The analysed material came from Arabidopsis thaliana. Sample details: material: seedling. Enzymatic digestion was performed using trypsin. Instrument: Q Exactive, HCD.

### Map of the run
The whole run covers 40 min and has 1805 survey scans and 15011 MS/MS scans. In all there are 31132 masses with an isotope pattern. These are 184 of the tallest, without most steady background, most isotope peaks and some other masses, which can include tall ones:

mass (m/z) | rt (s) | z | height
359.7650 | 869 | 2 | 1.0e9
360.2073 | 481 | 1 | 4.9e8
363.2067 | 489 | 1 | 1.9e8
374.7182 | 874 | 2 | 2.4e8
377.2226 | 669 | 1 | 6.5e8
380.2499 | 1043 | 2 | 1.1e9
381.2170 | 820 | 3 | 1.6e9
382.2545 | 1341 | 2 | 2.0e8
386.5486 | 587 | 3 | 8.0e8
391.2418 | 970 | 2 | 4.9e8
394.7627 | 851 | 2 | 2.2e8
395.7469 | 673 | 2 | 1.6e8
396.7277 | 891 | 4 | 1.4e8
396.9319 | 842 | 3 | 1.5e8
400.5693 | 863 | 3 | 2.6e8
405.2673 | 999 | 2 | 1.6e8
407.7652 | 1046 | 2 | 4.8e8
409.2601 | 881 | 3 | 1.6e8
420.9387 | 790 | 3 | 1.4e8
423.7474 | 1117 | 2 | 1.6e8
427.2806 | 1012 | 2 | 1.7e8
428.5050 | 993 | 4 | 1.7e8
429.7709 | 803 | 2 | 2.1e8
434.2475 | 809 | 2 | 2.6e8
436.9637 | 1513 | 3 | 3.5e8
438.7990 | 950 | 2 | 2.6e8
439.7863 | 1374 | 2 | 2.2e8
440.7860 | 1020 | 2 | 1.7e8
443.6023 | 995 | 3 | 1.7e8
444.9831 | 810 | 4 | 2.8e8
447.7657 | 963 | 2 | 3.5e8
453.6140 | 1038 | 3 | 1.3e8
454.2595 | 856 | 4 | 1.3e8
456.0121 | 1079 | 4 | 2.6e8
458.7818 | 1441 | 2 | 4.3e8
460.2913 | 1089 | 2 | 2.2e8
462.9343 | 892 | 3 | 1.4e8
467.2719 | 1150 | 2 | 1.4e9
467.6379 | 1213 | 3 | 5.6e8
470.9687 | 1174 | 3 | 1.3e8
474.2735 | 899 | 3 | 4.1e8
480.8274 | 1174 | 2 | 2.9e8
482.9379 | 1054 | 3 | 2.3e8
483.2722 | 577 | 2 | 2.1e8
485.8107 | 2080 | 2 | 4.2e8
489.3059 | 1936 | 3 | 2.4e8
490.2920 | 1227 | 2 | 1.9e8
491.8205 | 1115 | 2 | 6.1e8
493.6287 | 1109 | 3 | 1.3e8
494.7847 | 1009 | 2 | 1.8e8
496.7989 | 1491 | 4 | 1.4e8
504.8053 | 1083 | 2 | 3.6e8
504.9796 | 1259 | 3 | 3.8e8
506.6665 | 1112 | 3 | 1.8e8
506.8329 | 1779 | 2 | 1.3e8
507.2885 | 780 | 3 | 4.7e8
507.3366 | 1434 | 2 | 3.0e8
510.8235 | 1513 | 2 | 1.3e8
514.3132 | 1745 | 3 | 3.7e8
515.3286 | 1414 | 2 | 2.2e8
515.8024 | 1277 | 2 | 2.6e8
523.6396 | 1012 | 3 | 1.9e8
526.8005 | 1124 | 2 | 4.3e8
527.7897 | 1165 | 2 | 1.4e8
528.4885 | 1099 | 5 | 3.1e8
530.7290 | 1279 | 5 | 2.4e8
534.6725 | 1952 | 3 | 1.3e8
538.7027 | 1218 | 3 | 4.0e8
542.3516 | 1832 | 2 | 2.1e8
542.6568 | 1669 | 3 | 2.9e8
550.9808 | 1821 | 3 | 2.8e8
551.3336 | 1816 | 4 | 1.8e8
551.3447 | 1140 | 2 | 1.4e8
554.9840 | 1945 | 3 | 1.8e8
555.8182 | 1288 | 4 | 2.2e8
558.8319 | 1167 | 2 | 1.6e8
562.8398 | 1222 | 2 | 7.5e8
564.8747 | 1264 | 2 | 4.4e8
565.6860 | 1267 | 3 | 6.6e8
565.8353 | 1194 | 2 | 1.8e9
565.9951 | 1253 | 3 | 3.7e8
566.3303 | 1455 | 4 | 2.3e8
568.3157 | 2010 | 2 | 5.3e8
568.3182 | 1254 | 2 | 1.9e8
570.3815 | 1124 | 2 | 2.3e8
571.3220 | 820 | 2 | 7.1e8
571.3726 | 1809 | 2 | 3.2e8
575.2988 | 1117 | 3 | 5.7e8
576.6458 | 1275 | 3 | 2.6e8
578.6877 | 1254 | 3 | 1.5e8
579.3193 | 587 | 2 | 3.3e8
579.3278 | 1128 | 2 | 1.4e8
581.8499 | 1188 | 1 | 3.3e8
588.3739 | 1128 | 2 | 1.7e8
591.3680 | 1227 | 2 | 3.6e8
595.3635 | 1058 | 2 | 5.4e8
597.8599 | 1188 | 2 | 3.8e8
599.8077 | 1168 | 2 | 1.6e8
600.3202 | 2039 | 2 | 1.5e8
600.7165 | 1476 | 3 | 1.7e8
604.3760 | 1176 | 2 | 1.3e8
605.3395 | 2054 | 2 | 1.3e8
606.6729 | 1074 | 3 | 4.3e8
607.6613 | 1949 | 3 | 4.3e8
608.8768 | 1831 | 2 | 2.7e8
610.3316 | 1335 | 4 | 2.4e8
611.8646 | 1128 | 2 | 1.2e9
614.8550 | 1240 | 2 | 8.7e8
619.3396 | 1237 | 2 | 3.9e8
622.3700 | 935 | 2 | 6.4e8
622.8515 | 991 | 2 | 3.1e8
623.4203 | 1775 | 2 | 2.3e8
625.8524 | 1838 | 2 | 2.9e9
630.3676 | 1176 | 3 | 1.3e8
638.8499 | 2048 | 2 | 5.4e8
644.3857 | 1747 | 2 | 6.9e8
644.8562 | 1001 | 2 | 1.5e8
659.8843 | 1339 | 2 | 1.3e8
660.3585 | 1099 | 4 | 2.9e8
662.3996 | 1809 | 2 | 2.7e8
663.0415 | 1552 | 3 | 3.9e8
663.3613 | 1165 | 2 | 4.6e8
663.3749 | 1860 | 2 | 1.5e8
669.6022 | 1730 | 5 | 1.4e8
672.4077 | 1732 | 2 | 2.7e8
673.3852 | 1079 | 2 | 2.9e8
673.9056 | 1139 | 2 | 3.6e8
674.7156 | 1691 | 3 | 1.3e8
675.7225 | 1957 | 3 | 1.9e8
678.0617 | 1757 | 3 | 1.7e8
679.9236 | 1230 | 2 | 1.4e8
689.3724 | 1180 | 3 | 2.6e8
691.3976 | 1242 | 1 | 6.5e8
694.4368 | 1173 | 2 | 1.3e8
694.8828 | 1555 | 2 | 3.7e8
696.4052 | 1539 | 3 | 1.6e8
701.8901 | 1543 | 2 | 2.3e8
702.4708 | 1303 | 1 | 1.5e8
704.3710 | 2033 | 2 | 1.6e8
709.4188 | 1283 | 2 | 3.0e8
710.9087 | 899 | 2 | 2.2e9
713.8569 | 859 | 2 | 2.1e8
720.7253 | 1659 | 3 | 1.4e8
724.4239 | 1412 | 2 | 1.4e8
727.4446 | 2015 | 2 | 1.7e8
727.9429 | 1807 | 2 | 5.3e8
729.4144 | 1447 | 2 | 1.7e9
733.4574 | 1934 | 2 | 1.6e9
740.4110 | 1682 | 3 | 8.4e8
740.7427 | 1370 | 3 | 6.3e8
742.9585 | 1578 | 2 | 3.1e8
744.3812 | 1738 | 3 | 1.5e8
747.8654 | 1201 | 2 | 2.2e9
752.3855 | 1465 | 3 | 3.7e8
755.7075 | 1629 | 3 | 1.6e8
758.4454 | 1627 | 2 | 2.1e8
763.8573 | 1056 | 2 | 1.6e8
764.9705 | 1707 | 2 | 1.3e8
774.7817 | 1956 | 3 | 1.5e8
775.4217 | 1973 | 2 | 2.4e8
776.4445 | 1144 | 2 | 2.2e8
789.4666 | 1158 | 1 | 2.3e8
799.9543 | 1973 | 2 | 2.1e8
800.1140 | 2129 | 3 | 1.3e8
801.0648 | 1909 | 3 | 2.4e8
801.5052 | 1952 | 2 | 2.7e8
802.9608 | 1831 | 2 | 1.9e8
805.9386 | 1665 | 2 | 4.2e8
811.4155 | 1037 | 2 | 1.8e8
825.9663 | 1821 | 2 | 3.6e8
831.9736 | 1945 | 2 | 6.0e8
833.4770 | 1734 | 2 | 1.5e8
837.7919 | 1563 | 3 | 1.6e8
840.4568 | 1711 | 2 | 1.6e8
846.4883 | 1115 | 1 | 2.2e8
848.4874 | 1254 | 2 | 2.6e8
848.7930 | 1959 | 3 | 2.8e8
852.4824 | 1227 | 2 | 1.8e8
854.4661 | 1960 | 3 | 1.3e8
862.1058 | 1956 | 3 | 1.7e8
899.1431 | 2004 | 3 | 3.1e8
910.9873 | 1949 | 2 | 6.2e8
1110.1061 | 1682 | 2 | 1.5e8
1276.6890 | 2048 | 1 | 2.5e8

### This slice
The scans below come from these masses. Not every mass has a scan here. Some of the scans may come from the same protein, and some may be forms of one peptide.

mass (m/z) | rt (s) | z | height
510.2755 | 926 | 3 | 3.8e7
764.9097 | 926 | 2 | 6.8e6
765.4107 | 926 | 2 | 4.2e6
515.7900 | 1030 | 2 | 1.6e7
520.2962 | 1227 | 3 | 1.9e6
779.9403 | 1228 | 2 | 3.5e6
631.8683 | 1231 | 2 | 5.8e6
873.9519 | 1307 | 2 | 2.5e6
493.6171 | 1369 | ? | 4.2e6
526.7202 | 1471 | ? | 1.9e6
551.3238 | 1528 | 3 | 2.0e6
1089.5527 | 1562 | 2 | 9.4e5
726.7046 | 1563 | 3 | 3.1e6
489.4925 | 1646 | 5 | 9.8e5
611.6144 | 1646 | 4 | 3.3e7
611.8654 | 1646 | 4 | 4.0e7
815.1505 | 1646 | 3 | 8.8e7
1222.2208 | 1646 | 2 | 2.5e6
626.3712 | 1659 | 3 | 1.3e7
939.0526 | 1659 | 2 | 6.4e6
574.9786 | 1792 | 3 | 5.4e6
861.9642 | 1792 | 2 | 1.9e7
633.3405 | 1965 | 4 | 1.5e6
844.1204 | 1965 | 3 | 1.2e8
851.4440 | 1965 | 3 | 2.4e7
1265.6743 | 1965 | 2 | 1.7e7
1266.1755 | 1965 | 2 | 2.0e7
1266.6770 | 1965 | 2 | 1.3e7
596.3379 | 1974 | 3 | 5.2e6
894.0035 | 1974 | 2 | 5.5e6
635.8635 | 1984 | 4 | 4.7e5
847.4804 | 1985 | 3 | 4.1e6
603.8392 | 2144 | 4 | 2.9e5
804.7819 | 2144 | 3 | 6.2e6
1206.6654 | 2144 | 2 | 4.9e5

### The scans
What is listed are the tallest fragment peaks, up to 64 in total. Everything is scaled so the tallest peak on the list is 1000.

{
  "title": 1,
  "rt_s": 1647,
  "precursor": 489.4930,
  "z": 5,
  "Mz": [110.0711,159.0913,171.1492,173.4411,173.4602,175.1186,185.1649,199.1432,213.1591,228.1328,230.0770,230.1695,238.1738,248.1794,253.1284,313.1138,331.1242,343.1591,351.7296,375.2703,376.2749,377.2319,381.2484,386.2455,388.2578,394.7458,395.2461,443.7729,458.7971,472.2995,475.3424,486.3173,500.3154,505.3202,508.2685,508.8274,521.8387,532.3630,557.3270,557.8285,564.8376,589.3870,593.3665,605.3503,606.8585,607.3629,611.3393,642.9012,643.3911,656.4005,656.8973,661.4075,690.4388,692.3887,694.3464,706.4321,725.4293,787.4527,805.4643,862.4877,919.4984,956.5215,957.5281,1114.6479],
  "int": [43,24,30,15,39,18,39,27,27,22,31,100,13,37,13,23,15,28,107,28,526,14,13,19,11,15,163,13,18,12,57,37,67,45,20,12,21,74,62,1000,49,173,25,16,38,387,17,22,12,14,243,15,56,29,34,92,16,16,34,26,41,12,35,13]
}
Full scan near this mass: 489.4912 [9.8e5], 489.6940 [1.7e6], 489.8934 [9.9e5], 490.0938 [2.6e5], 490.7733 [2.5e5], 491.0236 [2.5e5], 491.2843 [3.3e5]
Peptide: (tmt)-K(tmt)DSPLDVVVINDTGGVK(tmt)
How sure: 99%
Identified fragments:
376.2749 y1
475.3424 y2
238.1738 y2(2+)
532.3630 y3
589.3870 y4
690.4388 y5
805.4643 y6
919.4984 y7
351.7296 b2(2+)
395.2461 b3(2+)
443.7729 b4(2+)
500.3154 b5(2+)
1114.6479 b6
557.8285 b6(2+)
607.3629 b7(2+)
656.8973 b8(2+)
706.4321 b9(2+)
787.4527 y6-18
557.3270 y9-18(2+)
606.8585 y10-18(2+)
656.4005 y11-18(2+)
862.4877 y15-18(2+)
386.2455 b3-18(2+)
171.1492 internal-VV-28
185.1649 internal-VI-28
199.1432 internal-VV
213.1591 internal-VI
228.1328 internal-IN
230.0770 internal-ND
313.1138 internal-NDT-18
331.1242 internal-NDT
343.1591 internal-IND
230.1695 intact tag

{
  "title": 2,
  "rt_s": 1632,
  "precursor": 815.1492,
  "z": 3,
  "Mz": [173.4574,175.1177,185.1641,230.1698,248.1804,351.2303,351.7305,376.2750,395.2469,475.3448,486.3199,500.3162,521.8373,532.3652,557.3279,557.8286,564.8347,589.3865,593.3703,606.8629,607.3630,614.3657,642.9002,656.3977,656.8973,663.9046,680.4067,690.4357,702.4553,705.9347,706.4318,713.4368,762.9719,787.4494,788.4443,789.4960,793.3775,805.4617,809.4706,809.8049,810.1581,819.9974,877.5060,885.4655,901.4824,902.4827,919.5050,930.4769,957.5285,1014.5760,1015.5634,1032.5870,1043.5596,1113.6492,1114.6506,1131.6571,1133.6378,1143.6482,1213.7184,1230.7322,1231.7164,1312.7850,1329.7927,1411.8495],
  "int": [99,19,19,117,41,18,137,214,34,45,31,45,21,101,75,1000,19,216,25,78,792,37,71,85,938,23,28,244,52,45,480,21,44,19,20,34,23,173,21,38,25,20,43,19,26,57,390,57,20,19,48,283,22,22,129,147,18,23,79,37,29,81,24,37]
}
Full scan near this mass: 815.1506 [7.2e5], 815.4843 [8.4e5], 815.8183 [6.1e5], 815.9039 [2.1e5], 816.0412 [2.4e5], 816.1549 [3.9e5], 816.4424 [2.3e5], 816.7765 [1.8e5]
Same neutral mass as scan 1, at another charge and at about the same time. Recurring here: that scan's b9(2+), y1, y2, y3, y4, y5, y6 and y7.
Peptide: (tmt)-K(tmt)DSPLDVVVINDTGGVK(tmt)
How sure: 99%
Identified fragments:
376.2750 y1
475.3448 y2
532.3652 y3
589.3865 y4
690.4357 y5
805.4617 y6
919.5050 y7
1032.5870 y8
1131.6571 y9
1230.7322 y10
1329.7927 y11
702.4553 b2
351.7305 b2(2+)
395.2469 b3(2+)
500.3162 b5(2+)
1114.6506 b6
557.8286 b6(2+)
1213.7184 b7
607.3630 b7(2+)
1312.7850 b8
656.8973 b8(2+)
1411.8495 b9
706.4318 b9(2+)
762.9719 b10(2+)
819.9974 b11(2+)
877.5060 b12(2+)
787.4494 y6-18
902.4827 y7-17
1014.5760 y8-18
1015.5634 y8-17
1113.6492 y9-18
557.3279 y9-18(2+)
606.8629 y10-18(2+)
656.3977 y11-18(2+)
809.4706 p-17(3+)
230.1698 intact tag
809.8049 p-17(3+) M+1

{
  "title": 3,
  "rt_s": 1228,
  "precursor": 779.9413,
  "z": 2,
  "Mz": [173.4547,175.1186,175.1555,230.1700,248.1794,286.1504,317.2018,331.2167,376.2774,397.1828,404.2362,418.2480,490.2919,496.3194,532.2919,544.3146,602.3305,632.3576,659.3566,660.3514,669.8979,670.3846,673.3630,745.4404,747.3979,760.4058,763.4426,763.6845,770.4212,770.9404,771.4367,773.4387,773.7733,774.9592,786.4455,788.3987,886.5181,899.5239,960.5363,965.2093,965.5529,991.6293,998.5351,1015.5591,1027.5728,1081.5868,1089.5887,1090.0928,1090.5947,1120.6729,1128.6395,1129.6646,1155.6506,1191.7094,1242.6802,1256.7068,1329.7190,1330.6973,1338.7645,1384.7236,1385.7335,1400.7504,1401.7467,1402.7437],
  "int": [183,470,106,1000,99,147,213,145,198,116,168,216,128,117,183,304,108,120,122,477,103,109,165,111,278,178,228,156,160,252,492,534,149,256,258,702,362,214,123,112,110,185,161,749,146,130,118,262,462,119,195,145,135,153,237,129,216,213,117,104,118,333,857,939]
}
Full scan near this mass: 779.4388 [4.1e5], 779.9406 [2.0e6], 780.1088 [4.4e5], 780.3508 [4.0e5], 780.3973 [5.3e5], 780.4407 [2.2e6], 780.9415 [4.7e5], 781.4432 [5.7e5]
Peptide: (tmt)-SSQQILEIQQR
How sure: 99%
Identified fragments:
175.1186 y1
544.3146 y4
673.3630 y5
786.4455 y6
899.5239 y7
1155.6506 y9
1242.6802 y10
317.2018 b1
404.2362 b2
532.2919 b3
660.3514 b4
773.4387 b5
886.5181 b6
1015.5591 b7
1128.6395 b8
1256.7068 b9
286.1504 y2-17
998.5351 b7-17
632.3576 a4
745.4404 a5
770.9404 p-18(2+)
771.4367 p-17(2+)
230.1700 intact tag

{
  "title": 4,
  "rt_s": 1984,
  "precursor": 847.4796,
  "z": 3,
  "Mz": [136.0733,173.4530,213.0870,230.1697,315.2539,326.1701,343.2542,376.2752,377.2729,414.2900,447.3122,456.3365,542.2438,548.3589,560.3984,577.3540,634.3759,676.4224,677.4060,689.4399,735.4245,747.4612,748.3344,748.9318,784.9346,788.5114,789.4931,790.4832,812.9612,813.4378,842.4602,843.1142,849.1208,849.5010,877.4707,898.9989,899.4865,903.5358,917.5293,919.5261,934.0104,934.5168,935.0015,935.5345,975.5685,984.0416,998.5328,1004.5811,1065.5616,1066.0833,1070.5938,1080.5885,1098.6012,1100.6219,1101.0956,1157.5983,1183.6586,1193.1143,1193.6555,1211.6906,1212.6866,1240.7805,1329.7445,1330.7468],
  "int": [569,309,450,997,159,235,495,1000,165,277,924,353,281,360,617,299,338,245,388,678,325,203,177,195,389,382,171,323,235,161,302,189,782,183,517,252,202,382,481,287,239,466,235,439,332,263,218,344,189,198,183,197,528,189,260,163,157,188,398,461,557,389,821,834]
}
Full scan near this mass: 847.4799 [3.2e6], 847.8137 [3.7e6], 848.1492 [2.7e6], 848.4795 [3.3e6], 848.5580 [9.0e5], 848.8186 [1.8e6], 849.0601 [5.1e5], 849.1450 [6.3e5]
Peptide: K(tmt)FETLSYLPDLTDVELAK(tmt)
How sure: 98%
Identified fragments:
376.2752 y1
447.3122 y2
560.3984 y3
689.4399 y4
788.5114 y5
903.5358 y6
1004.5811 y7
1329.7445 y10
634.3759 b3
735.4245 b4
935.5345 b6
1098.6012 b7
1211.6906 b8
917.5293 b6-18
1080.5885 b7-18
326.1701 internal-LPD
542.2438 internal-PDLTD
136.0733 immonium Y
230.1697 intact tag
1212.6866 b8 M+1
1330.7468 y10 M+1

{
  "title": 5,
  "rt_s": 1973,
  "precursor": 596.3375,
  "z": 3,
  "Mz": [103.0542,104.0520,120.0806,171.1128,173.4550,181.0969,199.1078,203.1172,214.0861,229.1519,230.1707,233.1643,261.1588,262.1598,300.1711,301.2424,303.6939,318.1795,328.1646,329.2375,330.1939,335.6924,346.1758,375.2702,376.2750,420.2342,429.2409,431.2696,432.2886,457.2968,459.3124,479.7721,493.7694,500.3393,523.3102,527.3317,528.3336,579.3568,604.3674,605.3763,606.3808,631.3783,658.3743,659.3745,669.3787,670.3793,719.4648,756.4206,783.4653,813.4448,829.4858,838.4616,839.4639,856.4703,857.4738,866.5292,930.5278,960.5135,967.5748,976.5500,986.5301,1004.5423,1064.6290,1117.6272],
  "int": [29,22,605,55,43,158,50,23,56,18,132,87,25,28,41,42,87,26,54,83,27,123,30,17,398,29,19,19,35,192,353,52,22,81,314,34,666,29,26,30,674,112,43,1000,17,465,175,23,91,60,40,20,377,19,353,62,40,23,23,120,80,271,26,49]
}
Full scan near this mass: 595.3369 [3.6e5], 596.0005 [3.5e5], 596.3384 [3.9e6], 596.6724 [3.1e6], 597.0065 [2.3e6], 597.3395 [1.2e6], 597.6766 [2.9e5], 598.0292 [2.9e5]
Peptide: (tmt)-VQAMPTFIFM(ox)K(tmt)
How sure: 99%
Identified fragments:
376.2750 y1
523.3102 y2
262.1598 y2(2+)
670.3793 y3
335.6924 y3(2+)
783.4653 y4
930.5278 y5
329.2375 b1
457.2968 b2
528.3336 b3
659.3745 b4
756.4206 b5
857.4738 b6
1004.5423 b7
1117.6272 b8
459.3124 y2-64
606.3808 y3-64
303.6939 y3-64(2+)
719.4648 y4-64
866.5292 y5-64
967.5748 y6-64
1064.6290 y7-64
839.4639 b6-18
986.5301 b7-18
301.2424 a1
500.3393 a3
631.3783 a4
976.5500 a7
171.1128 internal-PT-28
181.0969 internal-PT-18
199.1078 internal-PT
233.1643 internal-FI-28
261.1588 internal-FI
328.1646 internal-PTF-18
346.1758 internal-PTF
104.0520 immonium M
120.0806 immonium F
230.1707 intact tag

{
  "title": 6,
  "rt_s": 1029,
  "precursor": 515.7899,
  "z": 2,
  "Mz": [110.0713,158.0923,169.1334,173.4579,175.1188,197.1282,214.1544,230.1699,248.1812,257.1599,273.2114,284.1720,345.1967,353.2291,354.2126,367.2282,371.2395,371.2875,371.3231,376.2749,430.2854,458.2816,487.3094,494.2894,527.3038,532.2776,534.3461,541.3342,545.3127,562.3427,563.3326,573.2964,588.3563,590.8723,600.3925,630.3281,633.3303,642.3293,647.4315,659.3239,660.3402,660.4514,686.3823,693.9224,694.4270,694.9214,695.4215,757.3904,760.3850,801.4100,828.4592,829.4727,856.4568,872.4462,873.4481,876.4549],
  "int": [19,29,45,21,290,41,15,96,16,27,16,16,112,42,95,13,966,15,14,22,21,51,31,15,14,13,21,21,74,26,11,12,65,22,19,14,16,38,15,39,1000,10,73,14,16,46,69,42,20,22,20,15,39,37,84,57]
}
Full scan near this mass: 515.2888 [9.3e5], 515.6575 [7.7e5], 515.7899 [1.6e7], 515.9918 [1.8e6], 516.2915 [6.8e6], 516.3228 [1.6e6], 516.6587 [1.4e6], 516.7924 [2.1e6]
Peptide: (tmt)-DLSDPVR
How sure: 99%
Identified fragments:
175.1188 y1
371.2395 y3
573.2964 y5
686.3823 y6
345.1967 b1
458.2816 b2
545.3127 b3
660.3402 b4
757.3904 b5
856.4568 b6
158.0923 y1-17
257.1599 y2-17
353.2291 y3-18
354.2126 y3-17
527.3038 b3-18
642.3293 b4-18
430.2854 a2
169.1334 internal-PV-28
197.1282 internal-PV
230.1699 intact tag

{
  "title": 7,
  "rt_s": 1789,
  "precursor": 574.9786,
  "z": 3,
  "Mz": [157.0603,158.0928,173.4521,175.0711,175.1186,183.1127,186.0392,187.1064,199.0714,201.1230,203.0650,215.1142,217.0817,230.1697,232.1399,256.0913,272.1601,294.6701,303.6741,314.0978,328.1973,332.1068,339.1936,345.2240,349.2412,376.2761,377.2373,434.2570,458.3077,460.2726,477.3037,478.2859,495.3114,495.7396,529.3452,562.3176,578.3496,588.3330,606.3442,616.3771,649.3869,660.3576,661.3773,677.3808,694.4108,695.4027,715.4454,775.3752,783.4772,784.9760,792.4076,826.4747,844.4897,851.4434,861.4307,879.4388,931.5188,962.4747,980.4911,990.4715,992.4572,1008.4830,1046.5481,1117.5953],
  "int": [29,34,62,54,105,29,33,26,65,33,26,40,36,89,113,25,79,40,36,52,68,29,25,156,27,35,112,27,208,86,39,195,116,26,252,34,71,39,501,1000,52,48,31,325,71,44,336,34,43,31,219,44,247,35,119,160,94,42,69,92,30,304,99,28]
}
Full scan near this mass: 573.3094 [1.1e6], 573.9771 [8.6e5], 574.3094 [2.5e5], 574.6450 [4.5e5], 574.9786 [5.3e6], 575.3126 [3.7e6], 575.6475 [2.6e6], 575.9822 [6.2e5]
Peptide: (tmt)-FTQAN(deam)SEVSALLGR
How sure: 99%
Identified fragments:
175.1186 y1
232.1399 y2
345.2240 y3
458.3077 y4
529.3452 y5
616.3771 y6
715.4454 y7
844.4897 y8
931.5188 y9
1046.5481 y10
377.2373 b1
478.2859 b2
606.3442 b3
677.3808 b4
792.4076 b5
879.4388 b6
1008.4830 b7
158.0928 y1-17
215.1142 y2-17
328.1973 y3-17
826.4747 y8-18
460.2726 b2-18
588.3330 b3-18
660.3576 b4-17
775.3752 b5-17
861.4307 b6-18
990.4715 b7-18
349.2412 a1
578.3496 a3
649.3869 a4
851.4434 a6
980.4911 a7
175.0711 internal-N(deam)S-28
187.1064 internal-VS
199.0714 internal-SE-18
203.0650 internal-N(deam)S
217.0817 internal-SE
272.1601 internal-SAL
314.0978 internal-N(deam)SE-18
332.1068 internal-N(deam)SE
230.1697 intact tag

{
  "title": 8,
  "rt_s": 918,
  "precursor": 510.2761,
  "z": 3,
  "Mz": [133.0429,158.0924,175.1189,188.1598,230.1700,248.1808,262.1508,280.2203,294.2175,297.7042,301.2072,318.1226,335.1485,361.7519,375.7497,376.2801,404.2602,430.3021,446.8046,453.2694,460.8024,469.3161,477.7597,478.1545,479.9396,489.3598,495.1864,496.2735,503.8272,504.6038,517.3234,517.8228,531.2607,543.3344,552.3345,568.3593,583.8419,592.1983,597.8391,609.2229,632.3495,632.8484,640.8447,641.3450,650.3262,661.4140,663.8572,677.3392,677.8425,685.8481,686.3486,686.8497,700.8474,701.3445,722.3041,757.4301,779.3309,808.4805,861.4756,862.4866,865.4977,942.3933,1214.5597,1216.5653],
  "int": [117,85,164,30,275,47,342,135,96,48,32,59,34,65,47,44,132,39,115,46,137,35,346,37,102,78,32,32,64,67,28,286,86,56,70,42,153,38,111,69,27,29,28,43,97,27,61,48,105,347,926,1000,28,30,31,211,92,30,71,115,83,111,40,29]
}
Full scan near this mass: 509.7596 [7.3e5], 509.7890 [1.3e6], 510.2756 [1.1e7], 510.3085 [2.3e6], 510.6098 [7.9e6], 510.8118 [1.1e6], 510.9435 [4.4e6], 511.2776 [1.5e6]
Peptide: (tmt)-K(tmt)YGLNC(cam)C(cam)R
How sure: 99%
Identified fragments:
175.1189 y1
335.1485 y2
609.2229 y4
722.3041 y5
779.3309 y6
942.3933 y7
294.2175 b1(2+)
375.7497 b2(2+)
404.2602 b3(2+)
460.8024 b4(2+)
517.8228 b5(2+)
597.8391 b6(2+)
158.0924 y1-17
318.1226 y2-17
478.1545 y3-17
592.1983 y4-17
504.6038 p-17(3+)
133.0429 immonium C(cam)
230.1700 intact tag

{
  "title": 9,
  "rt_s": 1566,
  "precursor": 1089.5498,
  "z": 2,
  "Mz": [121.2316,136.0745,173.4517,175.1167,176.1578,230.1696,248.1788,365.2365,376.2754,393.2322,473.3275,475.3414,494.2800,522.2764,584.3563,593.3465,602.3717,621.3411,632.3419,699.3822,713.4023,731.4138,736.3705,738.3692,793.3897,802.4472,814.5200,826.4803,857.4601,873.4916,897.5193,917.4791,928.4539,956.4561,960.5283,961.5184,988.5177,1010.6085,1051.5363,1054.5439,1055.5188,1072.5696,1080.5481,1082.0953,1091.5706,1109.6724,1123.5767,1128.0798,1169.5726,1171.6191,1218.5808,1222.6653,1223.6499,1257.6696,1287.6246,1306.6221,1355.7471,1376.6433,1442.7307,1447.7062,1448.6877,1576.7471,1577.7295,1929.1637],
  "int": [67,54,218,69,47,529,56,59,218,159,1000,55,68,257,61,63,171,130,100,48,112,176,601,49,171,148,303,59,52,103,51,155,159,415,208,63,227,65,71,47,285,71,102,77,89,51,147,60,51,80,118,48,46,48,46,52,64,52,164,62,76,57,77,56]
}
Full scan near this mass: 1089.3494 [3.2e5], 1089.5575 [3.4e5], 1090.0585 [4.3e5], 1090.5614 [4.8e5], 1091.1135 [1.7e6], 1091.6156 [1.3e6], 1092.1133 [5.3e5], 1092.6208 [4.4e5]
Peptide: (tmt)-YEVDGYVYSAAEEPK(tmt)
How sure: 99%
Identified fragments:
376.2754 y1
473.3275 y2
602.3717 y3
731.4138 y4
802.4472 y5
873.4916 y6
960.5283 y7
1123.5767 y8
1222.6653 y9
1442.7307 y11
393.2322 b1
522.2764 b2
621.3411 b3
736.3705 b4
793.3897 b5
956.4561 b6
1055.5188 b7
1218.5808 b8
1376.6433 b10
1447.7062 b11
1576.7471 b12
584.3563 y3-18
713.4023 y4-18
1287.6246 b9-18
365.2365 a1
494.2800 a2
593.3465 a3
928.4539 a6
1080.5481 p-18(2+)
136.0745 immonium Y
230.1696 intact tag

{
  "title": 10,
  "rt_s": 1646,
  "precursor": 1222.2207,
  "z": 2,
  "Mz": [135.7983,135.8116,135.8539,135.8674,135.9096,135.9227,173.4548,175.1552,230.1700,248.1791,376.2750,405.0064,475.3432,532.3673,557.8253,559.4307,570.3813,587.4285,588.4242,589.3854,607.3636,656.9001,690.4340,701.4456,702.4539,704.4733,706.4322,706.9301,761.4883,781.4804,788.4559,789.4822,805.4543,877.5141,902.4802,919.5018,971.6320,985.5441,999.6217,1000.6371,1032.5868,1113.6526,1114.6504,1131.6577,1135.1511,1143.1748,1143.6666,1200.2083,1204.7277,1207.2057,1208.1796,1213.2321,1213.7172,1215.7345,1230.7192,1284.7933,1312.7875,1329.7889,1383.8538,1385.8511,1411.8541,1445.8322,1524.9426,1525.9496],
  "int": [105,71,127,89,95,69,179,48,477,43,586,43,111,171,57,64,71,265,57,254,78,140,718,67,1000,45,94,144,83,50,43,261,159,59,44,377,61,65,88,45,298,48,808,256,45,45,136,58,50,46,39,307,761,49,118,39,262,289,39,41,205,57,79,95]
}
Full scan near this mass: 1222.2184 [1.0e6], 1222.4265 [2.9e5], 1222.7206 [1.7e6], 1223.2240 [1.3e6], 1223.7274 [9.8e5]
The same neutral mass as scan 2, in a different charge state and at about the same time. The peaks in common include that scan's y4, y5, y6, y7, y8, y9, y10 and y11.
Peptide: (tmt)-K(tmt)DSPLDVVVINDTGGVK(tmt)
How sure: 99%
Identified fragments:
376.2750 y1
475.3432 y2
532.3673 y3
589.3854 y4
690.4340 y5
805.4543 y6
919.5018 y7
1032.5868 y8
1131.6577 y9
1230.7192 y10
1329.7889 y11
587.4285 b1
702.4539 b2
789.4822 b3
999.6217 b5
1114.6504 b6
1213.7172 b7
1312.7875 b8
656.9001 b8(2+)
1411.8541 b9
706.4322 b9(2+)
1524.9426 b10
877.5141 b12(2+)
902.4802 y7-17
1113.6526 y9-18
559.4307 a1
761.4883 a3
971.6320 a5
1284.7933 a8
1383.8538 a9
230.1700 intact tag
706.9301 b9(2+) M+1
1525.9496 b10 M+1

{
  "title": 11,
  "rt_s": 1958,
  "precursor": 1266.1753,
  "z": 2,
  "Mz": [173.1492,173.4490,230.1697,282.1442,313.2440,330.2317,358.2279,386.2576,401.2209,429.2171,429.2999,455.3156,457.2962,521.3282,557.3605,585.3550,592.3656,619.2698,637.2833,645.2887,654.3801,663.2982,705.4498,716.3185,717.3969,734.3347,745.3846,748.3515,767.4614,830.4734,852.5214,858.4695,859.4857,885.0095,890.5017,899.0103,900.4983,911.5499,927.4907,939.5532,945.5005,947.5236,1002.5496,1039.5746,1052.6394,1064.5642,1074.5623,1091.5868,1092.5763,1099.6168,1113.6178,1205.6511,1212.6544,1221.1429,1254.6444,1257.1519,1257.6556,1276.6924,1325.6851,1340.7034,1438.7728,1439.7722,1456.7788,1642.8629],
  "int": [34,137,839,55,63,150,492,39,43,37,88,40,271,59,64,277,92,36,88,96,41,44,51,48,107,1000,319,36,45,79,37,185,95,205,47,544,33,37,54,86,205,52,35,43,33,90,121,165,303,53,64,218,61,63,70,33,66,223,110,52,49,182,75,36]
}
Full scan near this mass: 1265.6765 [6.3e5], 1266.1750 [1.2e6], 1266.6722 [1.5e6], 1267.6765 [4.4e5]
Peptide: (tmt)-QVQC(cam)ISFIAYK(tmt)PPSFTDA selected as M+1
How sure: 99%
Identified fragments:
637.2833 y6
734.3347 y7
1091.5868 y8
1254.6444 y9
1325.6851 y10
1438.7728 y11
358.2279 b1
457.2962 b2
585.3550 b3
745.3846 b4
858.4695 b5
945.5005 b6
1092.5763 b7
1205.6511 b8
1276.6924 b9
899.0103 b11(2+)
947.5236 b12(2+)
1039.5746 b14(2+)
1221.1429 b17(2+)
619.2698 y6-18
716.3185 y7-18
927.4907 b6-18
1074.5623 b7-18
890.5017 b11-17(2+)
330.2317 a1
429.2999 a2
557.3605 a3
830.4734 a5
1257.1519 p-17(2+)
282.1442 internal-PPS
455.3156 internal-K(tmt)P
521.3282 internal-YK(tmt)
592.3656 internal-AYK(tmt)
645.2887 internal-PPSFTD
705.4498 internal-IAYK(tmt)
230.1697 intact tag
1257.6556 p-17(2+) M+1
1439.7722 y11 M+1

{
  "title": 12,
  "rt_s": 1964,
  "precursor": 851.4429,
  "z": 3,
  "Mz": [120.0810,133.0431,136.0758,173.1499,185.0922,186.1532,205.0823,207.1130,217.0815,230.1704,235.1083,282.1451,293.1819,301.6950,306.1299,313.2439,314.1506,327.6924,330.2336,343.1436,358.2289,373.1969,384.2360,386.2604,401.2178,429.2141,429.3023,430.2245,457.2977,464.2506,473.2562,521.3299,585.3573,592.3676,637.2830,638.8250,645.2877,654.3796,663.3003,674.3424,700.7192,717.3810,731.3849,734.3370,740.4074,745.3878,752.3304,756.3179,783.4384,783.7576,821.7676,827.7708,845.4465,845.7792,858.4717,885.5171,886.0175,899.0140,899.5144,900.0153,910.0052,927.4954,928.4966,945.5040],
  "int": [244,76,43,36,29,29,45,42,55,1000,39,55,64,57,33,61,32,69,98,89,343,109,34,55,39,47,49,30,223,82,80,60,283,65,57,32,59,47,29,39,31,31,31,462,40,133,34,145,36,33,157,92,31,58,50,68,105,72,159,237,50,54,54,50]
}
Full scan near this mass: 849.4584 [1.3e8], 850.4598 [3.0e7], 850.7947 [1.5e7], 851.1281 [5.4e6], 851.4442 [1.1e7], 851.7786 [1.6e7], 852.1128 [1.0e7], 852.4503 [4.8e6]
Peptide: not identified

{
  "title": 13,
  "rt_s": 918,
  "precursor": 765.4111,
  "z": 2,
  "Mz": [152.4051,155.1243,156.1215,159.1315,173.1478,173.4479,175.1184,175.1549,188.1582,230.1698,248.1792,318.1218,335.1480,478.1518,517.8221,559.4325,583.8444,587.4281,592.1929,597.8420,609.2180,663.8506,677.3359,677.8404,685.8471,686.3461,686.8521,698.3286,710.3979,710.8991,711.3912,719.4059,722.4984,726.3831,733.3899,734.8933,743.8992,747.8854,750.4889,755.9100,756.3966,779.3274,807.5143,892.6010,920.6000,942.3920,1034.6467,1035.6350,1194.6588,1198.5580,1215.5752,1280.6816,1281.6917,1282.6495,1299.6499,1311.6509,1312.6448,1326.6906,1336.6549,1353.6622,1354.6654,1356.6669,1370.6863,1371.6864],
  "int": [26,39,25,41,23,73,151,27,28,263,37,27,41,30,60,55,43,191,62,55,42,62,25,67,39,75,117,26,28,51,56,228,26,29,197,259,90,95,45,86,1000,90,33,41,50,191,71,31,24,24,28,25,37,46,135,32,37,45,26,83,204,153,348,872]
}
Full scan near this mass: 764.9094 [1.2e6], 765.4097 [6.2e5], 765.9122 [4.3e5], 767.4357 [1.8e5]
Peptide: (tmt)-K(tmt)YGLNC(cam)C(cam)R selected as M+1
How sure: 99%
Identified fragments:
175.1184 y1
335.1480 y2
609.2180 y4
779.3274 y6
942.3920 y7
587.4281 b1
750.4889 b2
807.5143 b3
920.6000 b4
1034.6467 b5
517.8221 b5(2+)
1194.6588 b6
597.8420 b6(2+)
318.1218 y2-17
478.1518 y3-17
592.1929 y4-17
559.4325 a1
722.4984 a2
892.6010 a4
755.9100 p-18(2+)
756.3966 p-17(2+)
230.1698 intact tag

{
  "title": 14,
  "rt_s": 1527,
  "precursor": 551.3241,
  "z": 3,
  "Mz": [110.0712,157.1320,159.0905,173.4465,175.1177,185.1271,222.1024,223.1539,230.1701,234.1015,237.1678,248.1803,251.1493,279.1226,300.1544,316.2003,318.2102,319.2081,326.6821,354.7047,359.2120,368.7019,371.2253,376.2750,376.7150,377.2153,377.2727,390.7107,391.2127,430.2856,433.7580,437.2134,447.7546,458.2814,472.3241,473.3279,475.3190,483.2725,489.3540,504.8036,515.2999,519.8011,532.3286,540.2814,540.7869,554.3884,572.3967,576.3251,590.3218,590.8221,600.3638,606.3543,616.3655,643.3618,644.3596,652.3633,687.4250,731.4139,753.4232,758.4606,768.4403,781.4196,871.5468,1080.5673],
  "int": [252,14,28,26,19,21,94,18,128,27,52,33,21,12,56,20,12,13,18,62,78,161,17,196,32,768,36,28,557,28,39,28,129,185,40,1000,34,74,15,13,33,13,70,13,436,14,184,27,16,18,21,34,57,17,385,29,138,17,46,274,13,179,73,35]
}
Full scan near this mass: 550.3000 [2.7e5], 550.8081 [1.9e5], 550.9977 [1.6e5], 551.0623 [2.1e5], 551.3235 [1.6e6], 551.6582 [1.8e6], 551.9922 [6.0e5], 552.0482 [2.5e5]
Peptide: (tmt)-EVWHLADVPK(tmt)
How sure: 99%
Identified fragments:
376.2750 y1
473.3279 y2
237.1678 y2(2+)
572.3967 y3
687.4250 y4
758.4606 y5
871.5468 y6
504.8036 y7(2+)
359.2120 b1
458.2814 b2
644.3596 b3
781.4196 b4
391.2127 b4(2+)
447.7546 b5(2+)
483.2725 b6(2+)
1080.5673 b7
540.7869 b7(2+)
590.3218 b8(2+)
554.3884 y3-18
430.2856 a2
616.3655 a3
753.4232 a4
157.1320 internal-LA-28
185.1271 internal-LA
223.1539 internal-HL-28
251.1493 internal-HL
300.1544 internal-LAD
437.2134 internal-HLAD
110.0712 immonium H
159.0905 immonium W
230.1701 intact tag
590.8221 b8(2+) M+1

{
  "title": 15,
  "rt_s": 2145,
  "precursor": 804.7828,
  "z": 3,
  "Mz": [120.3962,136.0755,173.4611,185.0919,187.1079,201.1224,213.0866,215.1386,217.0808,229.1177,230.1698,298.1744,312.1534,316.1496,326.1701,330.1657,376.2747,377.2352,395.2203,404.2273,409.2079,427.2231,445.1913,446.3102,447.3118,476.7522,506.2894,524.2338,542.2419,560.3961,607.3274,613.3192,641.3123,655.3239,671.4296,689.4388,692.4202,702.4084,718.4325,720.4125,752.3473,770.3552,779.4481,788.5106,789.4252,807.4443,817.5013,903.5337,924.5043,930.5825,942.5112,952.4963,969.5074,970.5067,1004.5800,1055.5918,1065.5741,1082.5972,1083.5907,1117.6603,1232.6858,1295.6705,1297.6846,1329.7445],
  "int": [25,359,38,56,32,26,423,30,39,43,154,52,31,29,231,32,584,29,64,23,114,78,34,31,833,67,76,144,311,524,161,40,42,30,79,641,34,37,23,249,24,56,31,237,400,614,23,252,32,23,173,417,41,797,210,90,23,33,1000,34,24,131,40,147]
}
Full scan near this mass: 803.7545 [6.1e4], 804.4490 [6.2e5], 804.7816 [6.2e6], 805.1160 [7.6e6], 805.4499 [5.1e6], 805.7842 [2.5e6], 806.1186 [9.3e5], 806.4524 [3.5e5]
Compared with scan 4, this peptide measures about 128.09 Da lighter. Shared peaks include scan 4's y1, y2, y3, y4, y5, y6, y7 and y10. Moved by the same mass: scan 4's b4 to 607.3274 (b3 here), b6 to 807.4443 (b5 here), b7 to 970.5067 (b6 here), b8 to 1083.5907 (b7 here).
Peptide: (tmt)-FETLSYLPDLTDVELAK(tmt)
How sure: 99%
Identified fragments:
376.2747 y1
447.3118 y2
560.3961 y3
689.4388 y4
788.5106 y5
903.5337 y6
1004.5800 y7
1117.6603 y8
1232.6858 y9
1329.7445 y10
377.2352 b1
607.3274 b3
720.4125 b4
807.4443 b5
970.5067 b6
1083.5907 b7
1295.6705 b9
671.4296 y4-18
702.4084 b4-18
952.4963 b6-18
1065.5741 b7-18
692.4202 a4
779.4481 a5
942.5112 a6
1055.5918 a7
185.0919 internal-PD-28
201.1224 internal-LS
213.0866 internal-PD
215.1386 internal-TL
217.0808 internal-TD
229.1177 internal-DL
312.1534 internal-DLT-18
316.1496 internal-TDV
326.1701 internal-LPD
330.1657 internal-DLT
445.1913 internal-DLTD
542.2419 internal-PDLTD
641.3123 internal-PDLTDV
136.0755 immonium Y
230.1698 intact tag

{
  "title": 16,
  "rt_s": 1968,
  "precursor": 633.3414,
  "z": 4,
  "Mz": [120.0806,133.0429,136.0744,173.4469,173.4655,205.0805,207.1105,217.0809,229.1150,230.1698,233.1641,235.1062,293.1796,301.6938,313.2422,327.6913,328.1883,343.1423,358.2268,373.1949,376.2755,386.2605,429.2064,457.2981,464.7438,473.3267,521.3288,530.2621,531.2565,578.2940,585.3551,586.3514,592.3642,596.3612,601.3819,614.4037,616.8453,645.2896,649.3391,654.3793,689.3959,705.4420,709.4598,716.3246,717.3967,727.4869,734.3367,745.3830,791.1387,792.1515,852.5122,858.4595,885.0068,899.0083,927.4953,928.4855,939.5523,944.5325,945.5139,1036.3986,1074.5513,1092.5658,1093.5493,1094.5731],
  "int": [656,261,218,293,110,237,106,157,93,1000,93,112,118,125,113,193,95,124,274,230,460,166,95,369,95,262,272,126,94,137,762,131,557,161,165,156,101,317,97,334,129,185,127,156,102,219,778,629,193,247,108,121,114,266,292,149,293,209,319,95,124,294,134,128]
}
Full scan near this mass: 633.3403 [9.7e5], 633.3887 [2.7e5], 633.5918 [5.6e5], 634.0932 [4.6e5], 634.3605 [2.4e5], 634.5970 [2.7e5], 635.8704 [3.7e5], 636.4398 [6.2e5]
Peptide: (tmt)-QVQC(cam)ISFIAYK(tmt)PPSFTDA
How sure: 99%
Identified fragments:
205.0805 y2
734.3367 y7
358.2268 b1
457.2981 b2
585.3551 b3
745.3830 b4
858.4595 b5
945.5139 b6
1092.5658 b7
899.0083 b11(2+)
716.3246 y7-18
927.4953 b6-18
928.4855 b6-17
1074.5513 b7-18
530.2621 internal-PPSFT
592.3642 internal-AYK(tmt)
645.2896 internal-PPSFTD
120.0806 immonium F
133.0429 immonium C(cam)
136.0744 immonium Y
230.1698 intact tag

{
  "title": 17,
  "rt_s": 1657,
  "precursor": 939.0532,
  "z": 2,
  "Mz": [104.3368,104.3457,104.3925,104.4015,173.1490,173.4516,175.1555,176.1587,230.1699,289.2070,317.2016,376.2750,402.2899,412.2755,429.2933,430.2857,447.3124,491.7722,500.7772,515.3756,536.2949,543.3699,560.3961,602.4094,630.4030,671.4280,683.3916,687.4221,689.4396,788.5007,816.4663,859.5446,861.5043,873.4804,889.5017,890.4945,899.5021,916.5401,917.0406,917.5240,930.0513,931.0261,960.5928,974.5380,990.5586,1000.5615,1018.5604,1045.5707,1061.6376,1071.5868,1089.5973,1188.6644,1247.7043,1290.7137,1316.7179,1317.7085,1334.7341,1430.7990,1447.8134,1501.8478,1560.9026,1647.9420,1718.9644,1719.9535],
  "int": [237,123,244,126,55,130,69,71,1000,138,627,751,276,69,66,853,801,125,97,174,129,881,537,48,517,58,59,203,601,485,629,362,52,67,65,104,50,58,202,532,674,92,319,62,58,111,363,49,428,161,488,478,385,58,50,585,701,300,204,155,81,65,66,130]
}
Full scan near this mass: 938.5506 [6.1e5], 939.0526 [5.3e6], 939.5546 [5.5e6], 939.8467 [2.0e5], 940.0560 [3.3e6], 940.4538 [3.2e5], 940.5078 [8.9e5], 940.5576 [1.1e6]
Peptide: (tmt)-SLLSGETTAVEIAK(tmt)
How sure: 99%
Identified fragments:
376.2750 y1
447.3124 y2
560.3961 y3
689.4396 y4
788.5007 y5
859.5446 y6
960.5928 y7
1061.6376 y8
1247.7043 y10
1334.7341 y11
1447.8134 y12
1560.9026 y13
317.2016 b1
430.2857 b2
543.3699 b3
630.4030 b4
687.4221 b5
816.4663 b6
1018.5604 b8
1089.5973 b9
1188.6644 b10
1317.7085 b11
1430.7990 b12
671.4280 y4-18
1316.7179 y11-18
412.2755 b2-18
899.5021 b7-18
1071.5868 b9-18
289.2070 a1
402.2899 a2
515.3756 a3
602.4094 a4
930.0513 p-18(2+)
230.1699 intact tag

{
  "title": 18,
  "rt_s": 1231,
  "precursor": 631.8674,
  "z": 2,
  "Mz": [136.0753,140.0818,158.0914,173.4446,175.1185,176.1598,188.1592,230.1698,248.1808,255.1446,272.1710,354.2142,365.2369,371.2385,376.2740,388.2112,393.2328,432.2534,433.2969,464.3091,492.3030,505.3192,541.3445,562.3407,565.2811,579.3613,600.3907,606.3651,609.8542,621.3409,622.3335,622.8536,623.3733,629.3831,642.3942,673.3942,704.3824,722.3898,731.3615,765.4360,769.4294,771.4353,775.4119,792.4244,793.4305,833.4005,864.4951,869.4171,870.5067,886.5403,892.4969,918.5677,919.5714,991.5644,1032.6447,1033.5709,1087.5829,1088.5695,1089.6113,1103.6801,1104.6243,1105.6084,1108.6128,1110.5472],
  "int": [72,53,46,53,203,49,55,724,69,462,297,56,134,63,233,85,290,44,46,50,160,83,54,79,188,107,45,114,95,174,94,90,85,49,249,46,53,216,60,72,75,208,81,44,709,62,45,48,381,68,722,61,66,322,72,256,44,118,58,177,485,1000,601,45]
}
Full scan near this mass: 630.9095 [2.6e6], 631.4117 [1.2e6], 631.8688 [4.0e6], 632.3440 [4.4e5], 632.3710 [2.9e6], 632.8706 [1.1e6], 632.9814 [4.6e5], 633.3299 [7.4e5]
Peptide: (tmt)-YVETAVVPR
How sure: 99%
Identified fragments:
175.1185 y1
272.1710 y2
371.2385 y3
541.3445 y5
642.3942 y6
771.4353 y7
870.5067 y8
393.2328 b1
492.3030 b2
621.3409 b3
722.3898 b4
793.4305 b5
892.4969 b6
991.5644 b7
158.0914 y1-17
255.1446 y2-17
354.2142 y3-17
704.3824 b4-18
775.4119 b5-18
365.2369 a1
464.3091 a2
765.4360 a5
136.0753 immonium Y
230.1698 intact tag

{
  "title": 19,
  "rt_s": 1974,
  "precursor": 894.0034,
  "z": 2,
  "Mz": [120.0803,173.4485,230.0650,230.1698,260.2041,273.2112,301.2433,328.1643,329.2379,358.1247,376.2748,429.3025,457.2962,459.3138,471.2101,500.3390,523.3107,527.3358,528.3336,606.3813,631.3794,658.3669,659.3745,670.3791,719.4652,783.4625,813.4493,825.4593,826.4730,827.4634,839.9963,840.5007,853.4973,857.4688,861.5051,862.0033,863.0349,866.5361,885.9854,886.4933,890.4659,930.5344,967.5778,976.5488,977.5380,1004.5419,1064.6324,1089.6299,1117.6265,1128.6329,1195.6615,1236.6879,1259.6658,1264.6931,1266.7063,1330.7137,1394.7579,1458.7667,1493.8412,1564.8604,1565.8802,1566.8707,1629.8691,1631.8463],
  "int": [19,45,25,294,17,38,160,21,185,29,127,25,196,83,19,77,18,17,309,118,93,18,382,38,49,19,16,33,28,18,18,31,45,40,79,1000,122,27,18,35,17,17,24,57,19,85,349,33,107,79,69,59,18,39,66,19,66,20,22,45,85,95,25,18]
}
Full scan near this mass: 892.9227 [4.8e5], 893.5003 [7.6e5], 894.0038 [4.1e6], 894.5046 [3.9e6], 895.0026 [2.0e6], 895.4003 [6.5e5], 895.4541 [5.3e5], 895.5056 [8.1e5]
The same neutral mass as scan 5, at another charge and at about the same time. Recurring here: that scan's b6, b7, b8, y1, y2, y3, y4 and y5.
Peptide: (tmt)-VQAMPTFIFM(ox)K(tmt)
How sure: 99%
Identified fragments:
376.2748 y1
523.3107 y2
670.3791 y3
783.4625 y4
930.5344 y5
1128.6329 y7
1259.6658 y8
1330.7137 y9
1458.7667 y10
329.2379 b1
457.2962 b2
528.3336 b3
659.3745 b4
857.4688 b6
1004.5419 b7
1117.6265 b8
1264.6931 b9
459.3138 y2-64
606.3813 y3-64
719.4652 y4-64
866.5361 y5-64
967.5778 y6-64
1064.6324 y7-64
1266.7063 y9-64
301.2433 a1
429.3025 a2
500.3390 a3
631.3794 a4
976.5488 a7
1089.6299 a8
862.0033 p-64(2+)
120.0803 immonium F
230.1698 intact tag

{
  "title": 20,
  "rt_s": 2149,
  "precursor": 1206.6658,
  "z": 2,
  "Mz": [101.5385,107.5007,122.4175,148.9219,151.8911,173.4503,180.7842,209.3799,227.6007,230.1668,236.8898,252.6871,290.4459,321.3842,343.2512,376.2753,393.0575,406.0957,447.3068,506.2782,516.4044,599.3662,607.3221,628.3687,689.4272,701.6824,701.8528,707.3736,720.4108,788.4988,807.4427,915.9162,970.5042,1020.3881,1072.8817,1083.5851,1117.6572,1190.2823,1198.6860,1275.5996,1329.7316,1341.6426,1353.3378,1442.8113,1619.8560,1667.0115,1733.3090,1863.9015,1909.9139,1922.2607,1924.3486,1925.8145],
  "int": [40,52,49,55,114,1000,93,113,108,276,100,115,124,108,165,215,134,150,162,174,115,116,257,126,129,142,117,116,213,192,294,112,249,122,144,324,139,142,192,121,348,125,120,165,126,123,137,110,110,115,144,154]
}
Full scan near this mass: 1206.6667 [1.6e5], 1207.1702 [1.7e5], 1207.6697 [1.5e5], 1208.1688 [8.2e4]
Same neutral mass as scan 15, in a different charge state and at about the same time. The peaks in common include scan 15's b6, b7, y1, y2, y4, y5, y8 and y10.
Peptide: (tmt)-FETLSYLPDLTDVELAK(tmt)
How sure: 99%
Identified fragments:
376.2753 y1
447.3068 y2
689.4272 y4
788.4988 y5
1117.6572 y8
1329.7316 y10
1442.8113 y11
506.2782 b2
607.3221 b3
720.4108 b4
807.4427 b5
970.5042 b6
1083.5851 b7
230.1668 intact tag

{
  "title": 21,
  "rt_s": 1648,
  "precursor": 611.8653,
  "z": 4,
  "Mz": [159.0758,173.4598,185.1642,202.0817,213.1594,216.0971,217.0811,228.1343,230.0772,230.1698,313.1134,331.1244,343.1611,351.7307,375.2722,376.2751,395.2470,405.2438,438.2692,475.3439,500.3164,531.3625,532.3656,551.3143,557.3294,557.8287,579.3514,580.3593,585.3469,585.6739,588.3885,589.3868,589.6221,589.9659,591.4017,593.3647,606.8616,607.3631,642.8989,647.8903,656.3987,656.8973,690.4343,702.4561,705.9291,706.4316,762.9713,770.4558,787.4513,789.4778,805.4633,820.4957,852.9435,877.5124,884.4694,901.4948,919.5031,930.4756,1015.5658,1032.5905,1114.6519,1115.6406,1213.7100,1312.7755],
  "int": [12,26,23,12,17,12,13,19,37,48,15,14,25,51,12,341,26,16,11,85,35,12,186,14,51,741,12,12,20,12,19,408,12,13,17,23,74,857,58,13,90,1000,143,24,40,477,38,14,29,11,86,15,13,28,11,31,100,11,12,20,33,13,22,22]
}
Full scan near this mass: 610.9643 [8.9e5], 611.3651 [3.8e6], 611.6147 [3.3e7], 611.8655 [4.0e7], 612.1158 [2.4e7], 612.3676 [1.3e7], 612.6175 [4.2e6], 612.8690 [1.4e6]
Peptide: (tmt)-K(tmt)DSPLDVVVINDTGGVK(tmt) selected as M+1
How sure: 99%
Identified fragments:
376.2751 y1
475.3439 y2
532.3656 y3
589.3868 y4
690.4343 y5
805.4633 y6
919.5031 y7
1032.5905 y8
702.4561 b2
351.7307 b2(2+)
395.2470 b3(2+)
500.3164 b5(2+)
1114.6519 b6
557.8287 b6(2+)
1213.7100 b7
607.3631 b7(2+)
1312.7755 b8
656.8973 b8(2+)
706.4316 b9(2+)
762.9713 b10(2+)
877.5124 b12(2+)
787.4513 y6-18
901.4948 y7-18
1015.5658 y8-17
557.3294 y9-18(2+)
606.8616 y10-18(2+)
656.3987 y11-18(2+)
770.4558 y13-18(2+)
647.8903 b8-18(2+)
159.0758 internal-TG
185.1642 internal-VI-28
202.0817 internal-ND-28
213.1594 internal-VI
216.0971 internal-TGG
217.0811 internal-DT
228.1343 internal-IN
230.0772 internal-ND
313.1134 internal-NDT-18
331.1244 internal-NDT
343.1611 internal-IND
230.1698 intact tag

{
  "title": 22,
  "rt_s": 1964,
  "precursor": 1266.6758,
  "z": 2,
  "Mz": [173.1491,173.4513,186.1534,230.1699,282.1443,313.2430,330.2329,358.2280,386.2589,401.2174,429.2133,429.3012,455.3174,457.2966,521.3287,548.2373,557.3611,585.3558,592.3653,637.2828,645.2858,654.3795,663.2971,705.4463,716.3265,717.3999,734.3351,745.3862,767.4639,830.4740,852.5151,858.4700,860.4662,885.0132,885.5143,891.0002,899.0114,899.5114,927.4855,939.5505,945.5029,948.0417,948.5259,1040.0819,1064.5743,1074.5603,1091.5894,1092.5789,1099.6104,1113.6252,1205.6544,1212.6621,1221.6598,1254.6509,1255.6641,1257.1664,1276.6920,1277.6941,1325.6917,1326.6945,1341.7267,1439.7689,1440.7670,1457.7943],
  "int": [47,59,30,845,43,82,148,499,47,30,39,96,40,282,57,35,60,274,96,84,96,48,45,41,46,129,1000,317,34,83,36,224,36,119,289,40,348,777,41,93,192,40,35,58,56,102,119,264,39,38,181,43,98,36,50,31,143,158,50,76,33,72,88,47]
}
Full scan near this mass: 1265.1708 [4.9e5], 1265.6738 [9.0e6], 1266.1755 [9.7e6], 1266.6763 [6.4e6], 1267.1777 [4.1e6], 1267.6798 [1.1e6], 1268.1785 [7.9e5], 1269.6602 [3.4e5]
Peptide: (tmt)-QVQC(cam)ISFIAYK(tmt)PPSFTDA selected as M+2
How sure: 99%
Identified fragments:
637.2828 y6
734.3351 y7
1091.5894 y8
1254.6509 y9
1325.6917 y10
358.2280 b1
457.2966 b2
585.3558 b3
745.3862 b4
858.4700 b5
945.5029 b6
1092.5789 b7
1205.6544 b8
1276.6920 b9
899.0114 b11(2+)
716.3265 y7-18
927.4855 b6-18
1074.5603 b7-18
330.2329 a1
429.3012 a2
557.3611 a3
830.4740 a5
1064.5743 a7
1257.1664 p-17(2+)
282.1443 internal-PPS
429.2133 internal-PPSF
455.3174 internal-K(tmt)P
521.3287 internal-YK(tmt)
548.2373 internal-PSFTD
592.3653 internal-AYK(tmt)
645.2858 internal-PPSFTD
705.4463 internal-IAYK(tmt)
230.1699 intact tag
899.5114 b11(2+) M+1
1255.6641 y9 M+1
1277.6941 b9 M+1
1326.6945 y10 M+1

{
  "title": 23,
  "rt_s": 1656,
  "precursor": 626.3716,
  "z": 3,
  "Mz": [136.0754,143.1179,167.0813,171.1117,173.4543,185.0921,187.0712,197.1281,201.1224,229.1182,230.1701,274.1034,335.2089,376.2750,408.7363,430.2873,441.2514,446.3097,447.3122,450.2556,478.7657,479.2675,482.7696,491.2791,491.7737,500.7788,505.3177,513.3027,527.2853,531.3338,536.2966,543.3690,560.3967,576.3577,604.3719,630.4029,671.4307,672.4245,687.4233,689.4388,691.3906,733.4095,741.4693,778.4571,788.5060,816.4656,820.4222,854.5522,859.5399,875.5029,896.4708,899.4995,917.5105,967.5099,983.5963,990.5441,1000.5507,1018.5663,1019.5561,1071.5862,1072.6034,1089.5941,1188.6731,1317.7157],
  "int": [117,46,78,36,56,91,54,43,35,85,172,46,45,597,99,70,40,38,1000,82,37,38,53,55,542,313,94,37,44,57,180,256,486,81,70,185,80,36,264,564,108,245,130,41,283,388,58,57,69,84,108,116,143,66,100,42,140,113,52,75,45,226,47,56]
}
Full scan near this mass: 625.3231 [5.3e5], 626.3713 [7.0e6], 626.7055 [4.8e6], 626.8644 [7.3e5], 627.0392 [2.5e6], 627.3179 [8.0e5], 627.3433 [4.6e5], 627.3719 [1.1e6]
Same neutral mass as scan 17, at another charge and at about the same time. Recurring here: that scan's b10, b11, y1, y2, y3, y4, y5 and y6.
Peptide: (tmt)-SLLSGETTAVEIAK(tmt)
How sure: 99%
Identified fragments:
376.2750 y1
447.3122 y2
560.3967 y3
689.4388 y4
788.5060 y5
859.5399 y6
430.2873 b2
543.3690 b3
630.4029 b4
687.4233 b5
816.4656 b6
917.5105 b7
1018.5663 b8
1089.5941 b9
1188.6731 b10
1317.7157 b11
671.4307 y4-18
899.4995 b7-18
1000.5507 b8-18
1071.5862 b9-18
143.1179 internal-AV-28
171.1117 internal-AV
187.0712 internal-GE
201.1224 internal-LS
229.1182 internal-VE
274.1034 internal-SGE
230.1701 intact tag

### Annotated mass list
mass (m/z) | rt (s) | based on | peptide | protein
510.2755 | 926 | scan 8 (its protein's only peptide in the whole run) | (tmt)-K(tmt)YGLNC(cam)C(cam)R | RPS29A (rests on one peptide)
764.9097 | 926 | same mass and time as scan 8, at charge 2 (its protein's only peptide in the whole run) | (tmt)-K(tmt)YGLNC(cam)C(cam)R | RPS29A (rests on one peptide)
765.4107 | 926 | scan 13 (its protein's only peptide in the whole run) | (tmt)-K(tmt)YGLNC(cam)C(cam)R selected as M+1 | RPS29A (rests on one peptide)
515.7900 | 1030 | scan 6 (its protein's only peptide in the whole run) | (tmt)-DLSDPVR | SEC23F (or a close relative) (rests on one peptide)
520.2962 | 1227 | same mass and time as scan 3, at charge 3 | (tmt)-SSQQILEIQQR | ARA1
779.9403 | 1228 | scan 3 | (tmt)-SSQQILEIQQR | ARA1
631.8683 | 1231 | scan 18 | (tmt)-YVETAVVPR | ARA1
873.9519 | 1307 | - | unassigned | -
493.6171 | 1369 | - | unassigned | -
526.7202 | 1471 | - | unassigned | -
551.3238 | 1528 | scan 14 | (tmt)-EVWHLADVPK(tmt) | ORP3C
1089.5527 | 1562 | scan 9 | (tmt)-YEVDGYVYSAAEEPK(tmt) | ORP3C
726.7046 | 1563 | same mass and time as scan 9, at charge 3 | (tmt)-YEVDGYVYSAAEEPK(tmt) | ORP3C
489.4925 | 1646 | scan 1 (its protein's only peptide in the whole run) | (tmt)-K(tmt)DSPLDVVVINDTGGVK(tmt) | GAPA2 (rests on one peptide)
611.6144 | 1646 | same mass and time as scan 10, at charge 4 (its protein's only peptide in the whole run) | (tmt)-K(tmt)DSPLDVVVINDTGGVK(tmt) | GAPA2 (rests on one peptide)
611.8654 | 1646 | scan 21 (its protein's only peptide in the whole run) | (tmt)-K(tmt)DSPLDVVVINDTGGVK(tmt) selected as M+1 | GAPA2 (rests on one peptide)
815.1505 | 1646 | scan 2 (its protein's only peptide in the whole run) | (tmt)-K(tmt)DSPLDVVVINDTGGVK(tmt) | GAPA2 (rests on one peptide)
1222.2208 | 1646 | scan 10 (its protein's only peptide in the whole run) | (tmt)-K(tmt)DSPLDVVVINDTGGVK(tmt) | GAPA2 (rests on one peptide)
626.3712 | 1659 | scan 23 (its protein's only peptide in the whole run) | (tmt)-SLLSGETTAVEIAK(tmt) | GATA (rests on one peptide)
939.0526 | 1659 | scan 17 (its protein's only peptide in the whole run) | (tmt)-SLLSGETTAVEIAK(tmt) | GATA (rests on one peptide)
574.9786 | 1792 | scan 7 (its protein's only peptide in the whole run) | (tmt)-FTQAN(deam)SEVSALLGR | At5g08670 (or a close relative) (rests on one peptide)
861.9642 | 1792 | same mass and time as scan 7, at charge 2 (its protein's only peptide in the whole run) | (tmt)-FTQAN(deam)SEVSALLGR | At5g08670 (or a close relative) (rests on one peptide)
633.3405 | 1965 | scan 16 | (tmt)-QVQC(cam)ISFIAYK(tmt)PPSFTDA | RBCS-1B
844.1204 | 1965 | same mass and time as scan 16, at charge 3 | (tmt)-QVQC(cam)ISFIAYK(tmt)PPSFTDA | RBCS-1B
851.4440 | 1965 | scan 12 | unassigned | -
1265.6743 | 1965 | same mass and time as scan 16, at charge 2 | (tmt)-QVQC(cam)ISFIAYK(tmt)PPSFTDA | RBCS-1B
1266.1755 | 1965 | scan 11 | (tmt)-QVQC(cam)ISFIAYK(tmt)PPSFTDA selected as M+1 | RBCS-1B
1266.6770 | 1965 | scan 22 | (tmt)-QVQC(cam)ISFIAYK(tmt)PPSFTDA selected as M+2 | RBCS-1B
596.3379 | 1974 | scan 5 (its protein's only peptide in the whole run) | (tmt)-VQAMPTFIFM(ox)K(tmt) | TRX3 (rests on one peptide)
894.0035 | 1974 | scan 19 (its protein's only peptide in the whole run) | (tmt)-VQAMPTFIFM(ox)K(tmt) | TRX3 (rests on one peptide)
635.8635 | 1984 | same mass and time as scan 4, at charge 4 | K(tmt)FETLSYLPDLTDVELAK(tmt) | RBCS-1B
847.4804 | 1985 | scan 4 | K(tmt)FETLSYLPDLTDVELAK(tmt) | RBCS-1B
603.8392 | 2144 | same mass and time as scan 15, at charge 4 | (tmt)-FETLSYLPDLTDVELAK(tmt) | RBCS-1B
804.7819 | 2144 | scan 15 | (tmt)-FETLSYLPDLTDVELAK(tmt) | RBCS-1B
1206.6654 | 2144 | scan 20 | (tmt)-FETLSYLPDLTDVELAK(tmt) | RBCS-1B

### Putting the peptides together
- Scans 3 and 18: 2 peptides of L-arabinokinase (ARA1, O23461). These scans cover residues 145-153 and 996-1006 of its 1039 residues.
- Scans 4, 11, 15, 16, 20 and 22: 3 peptides of Ribulose bisphosphate carboxylase small subunit 1B, chloroplastic (RBCS-1B, P10796). These scans cover residues 66-83 and 164-181 of its 181 residues.
- Scans 9 and 14: 2 peptides of Oxysterol-binding protein-related protein 3C (ORP3C, Q93Y40). These scans cover residues 271-285 and 315-324 of its 457 residues.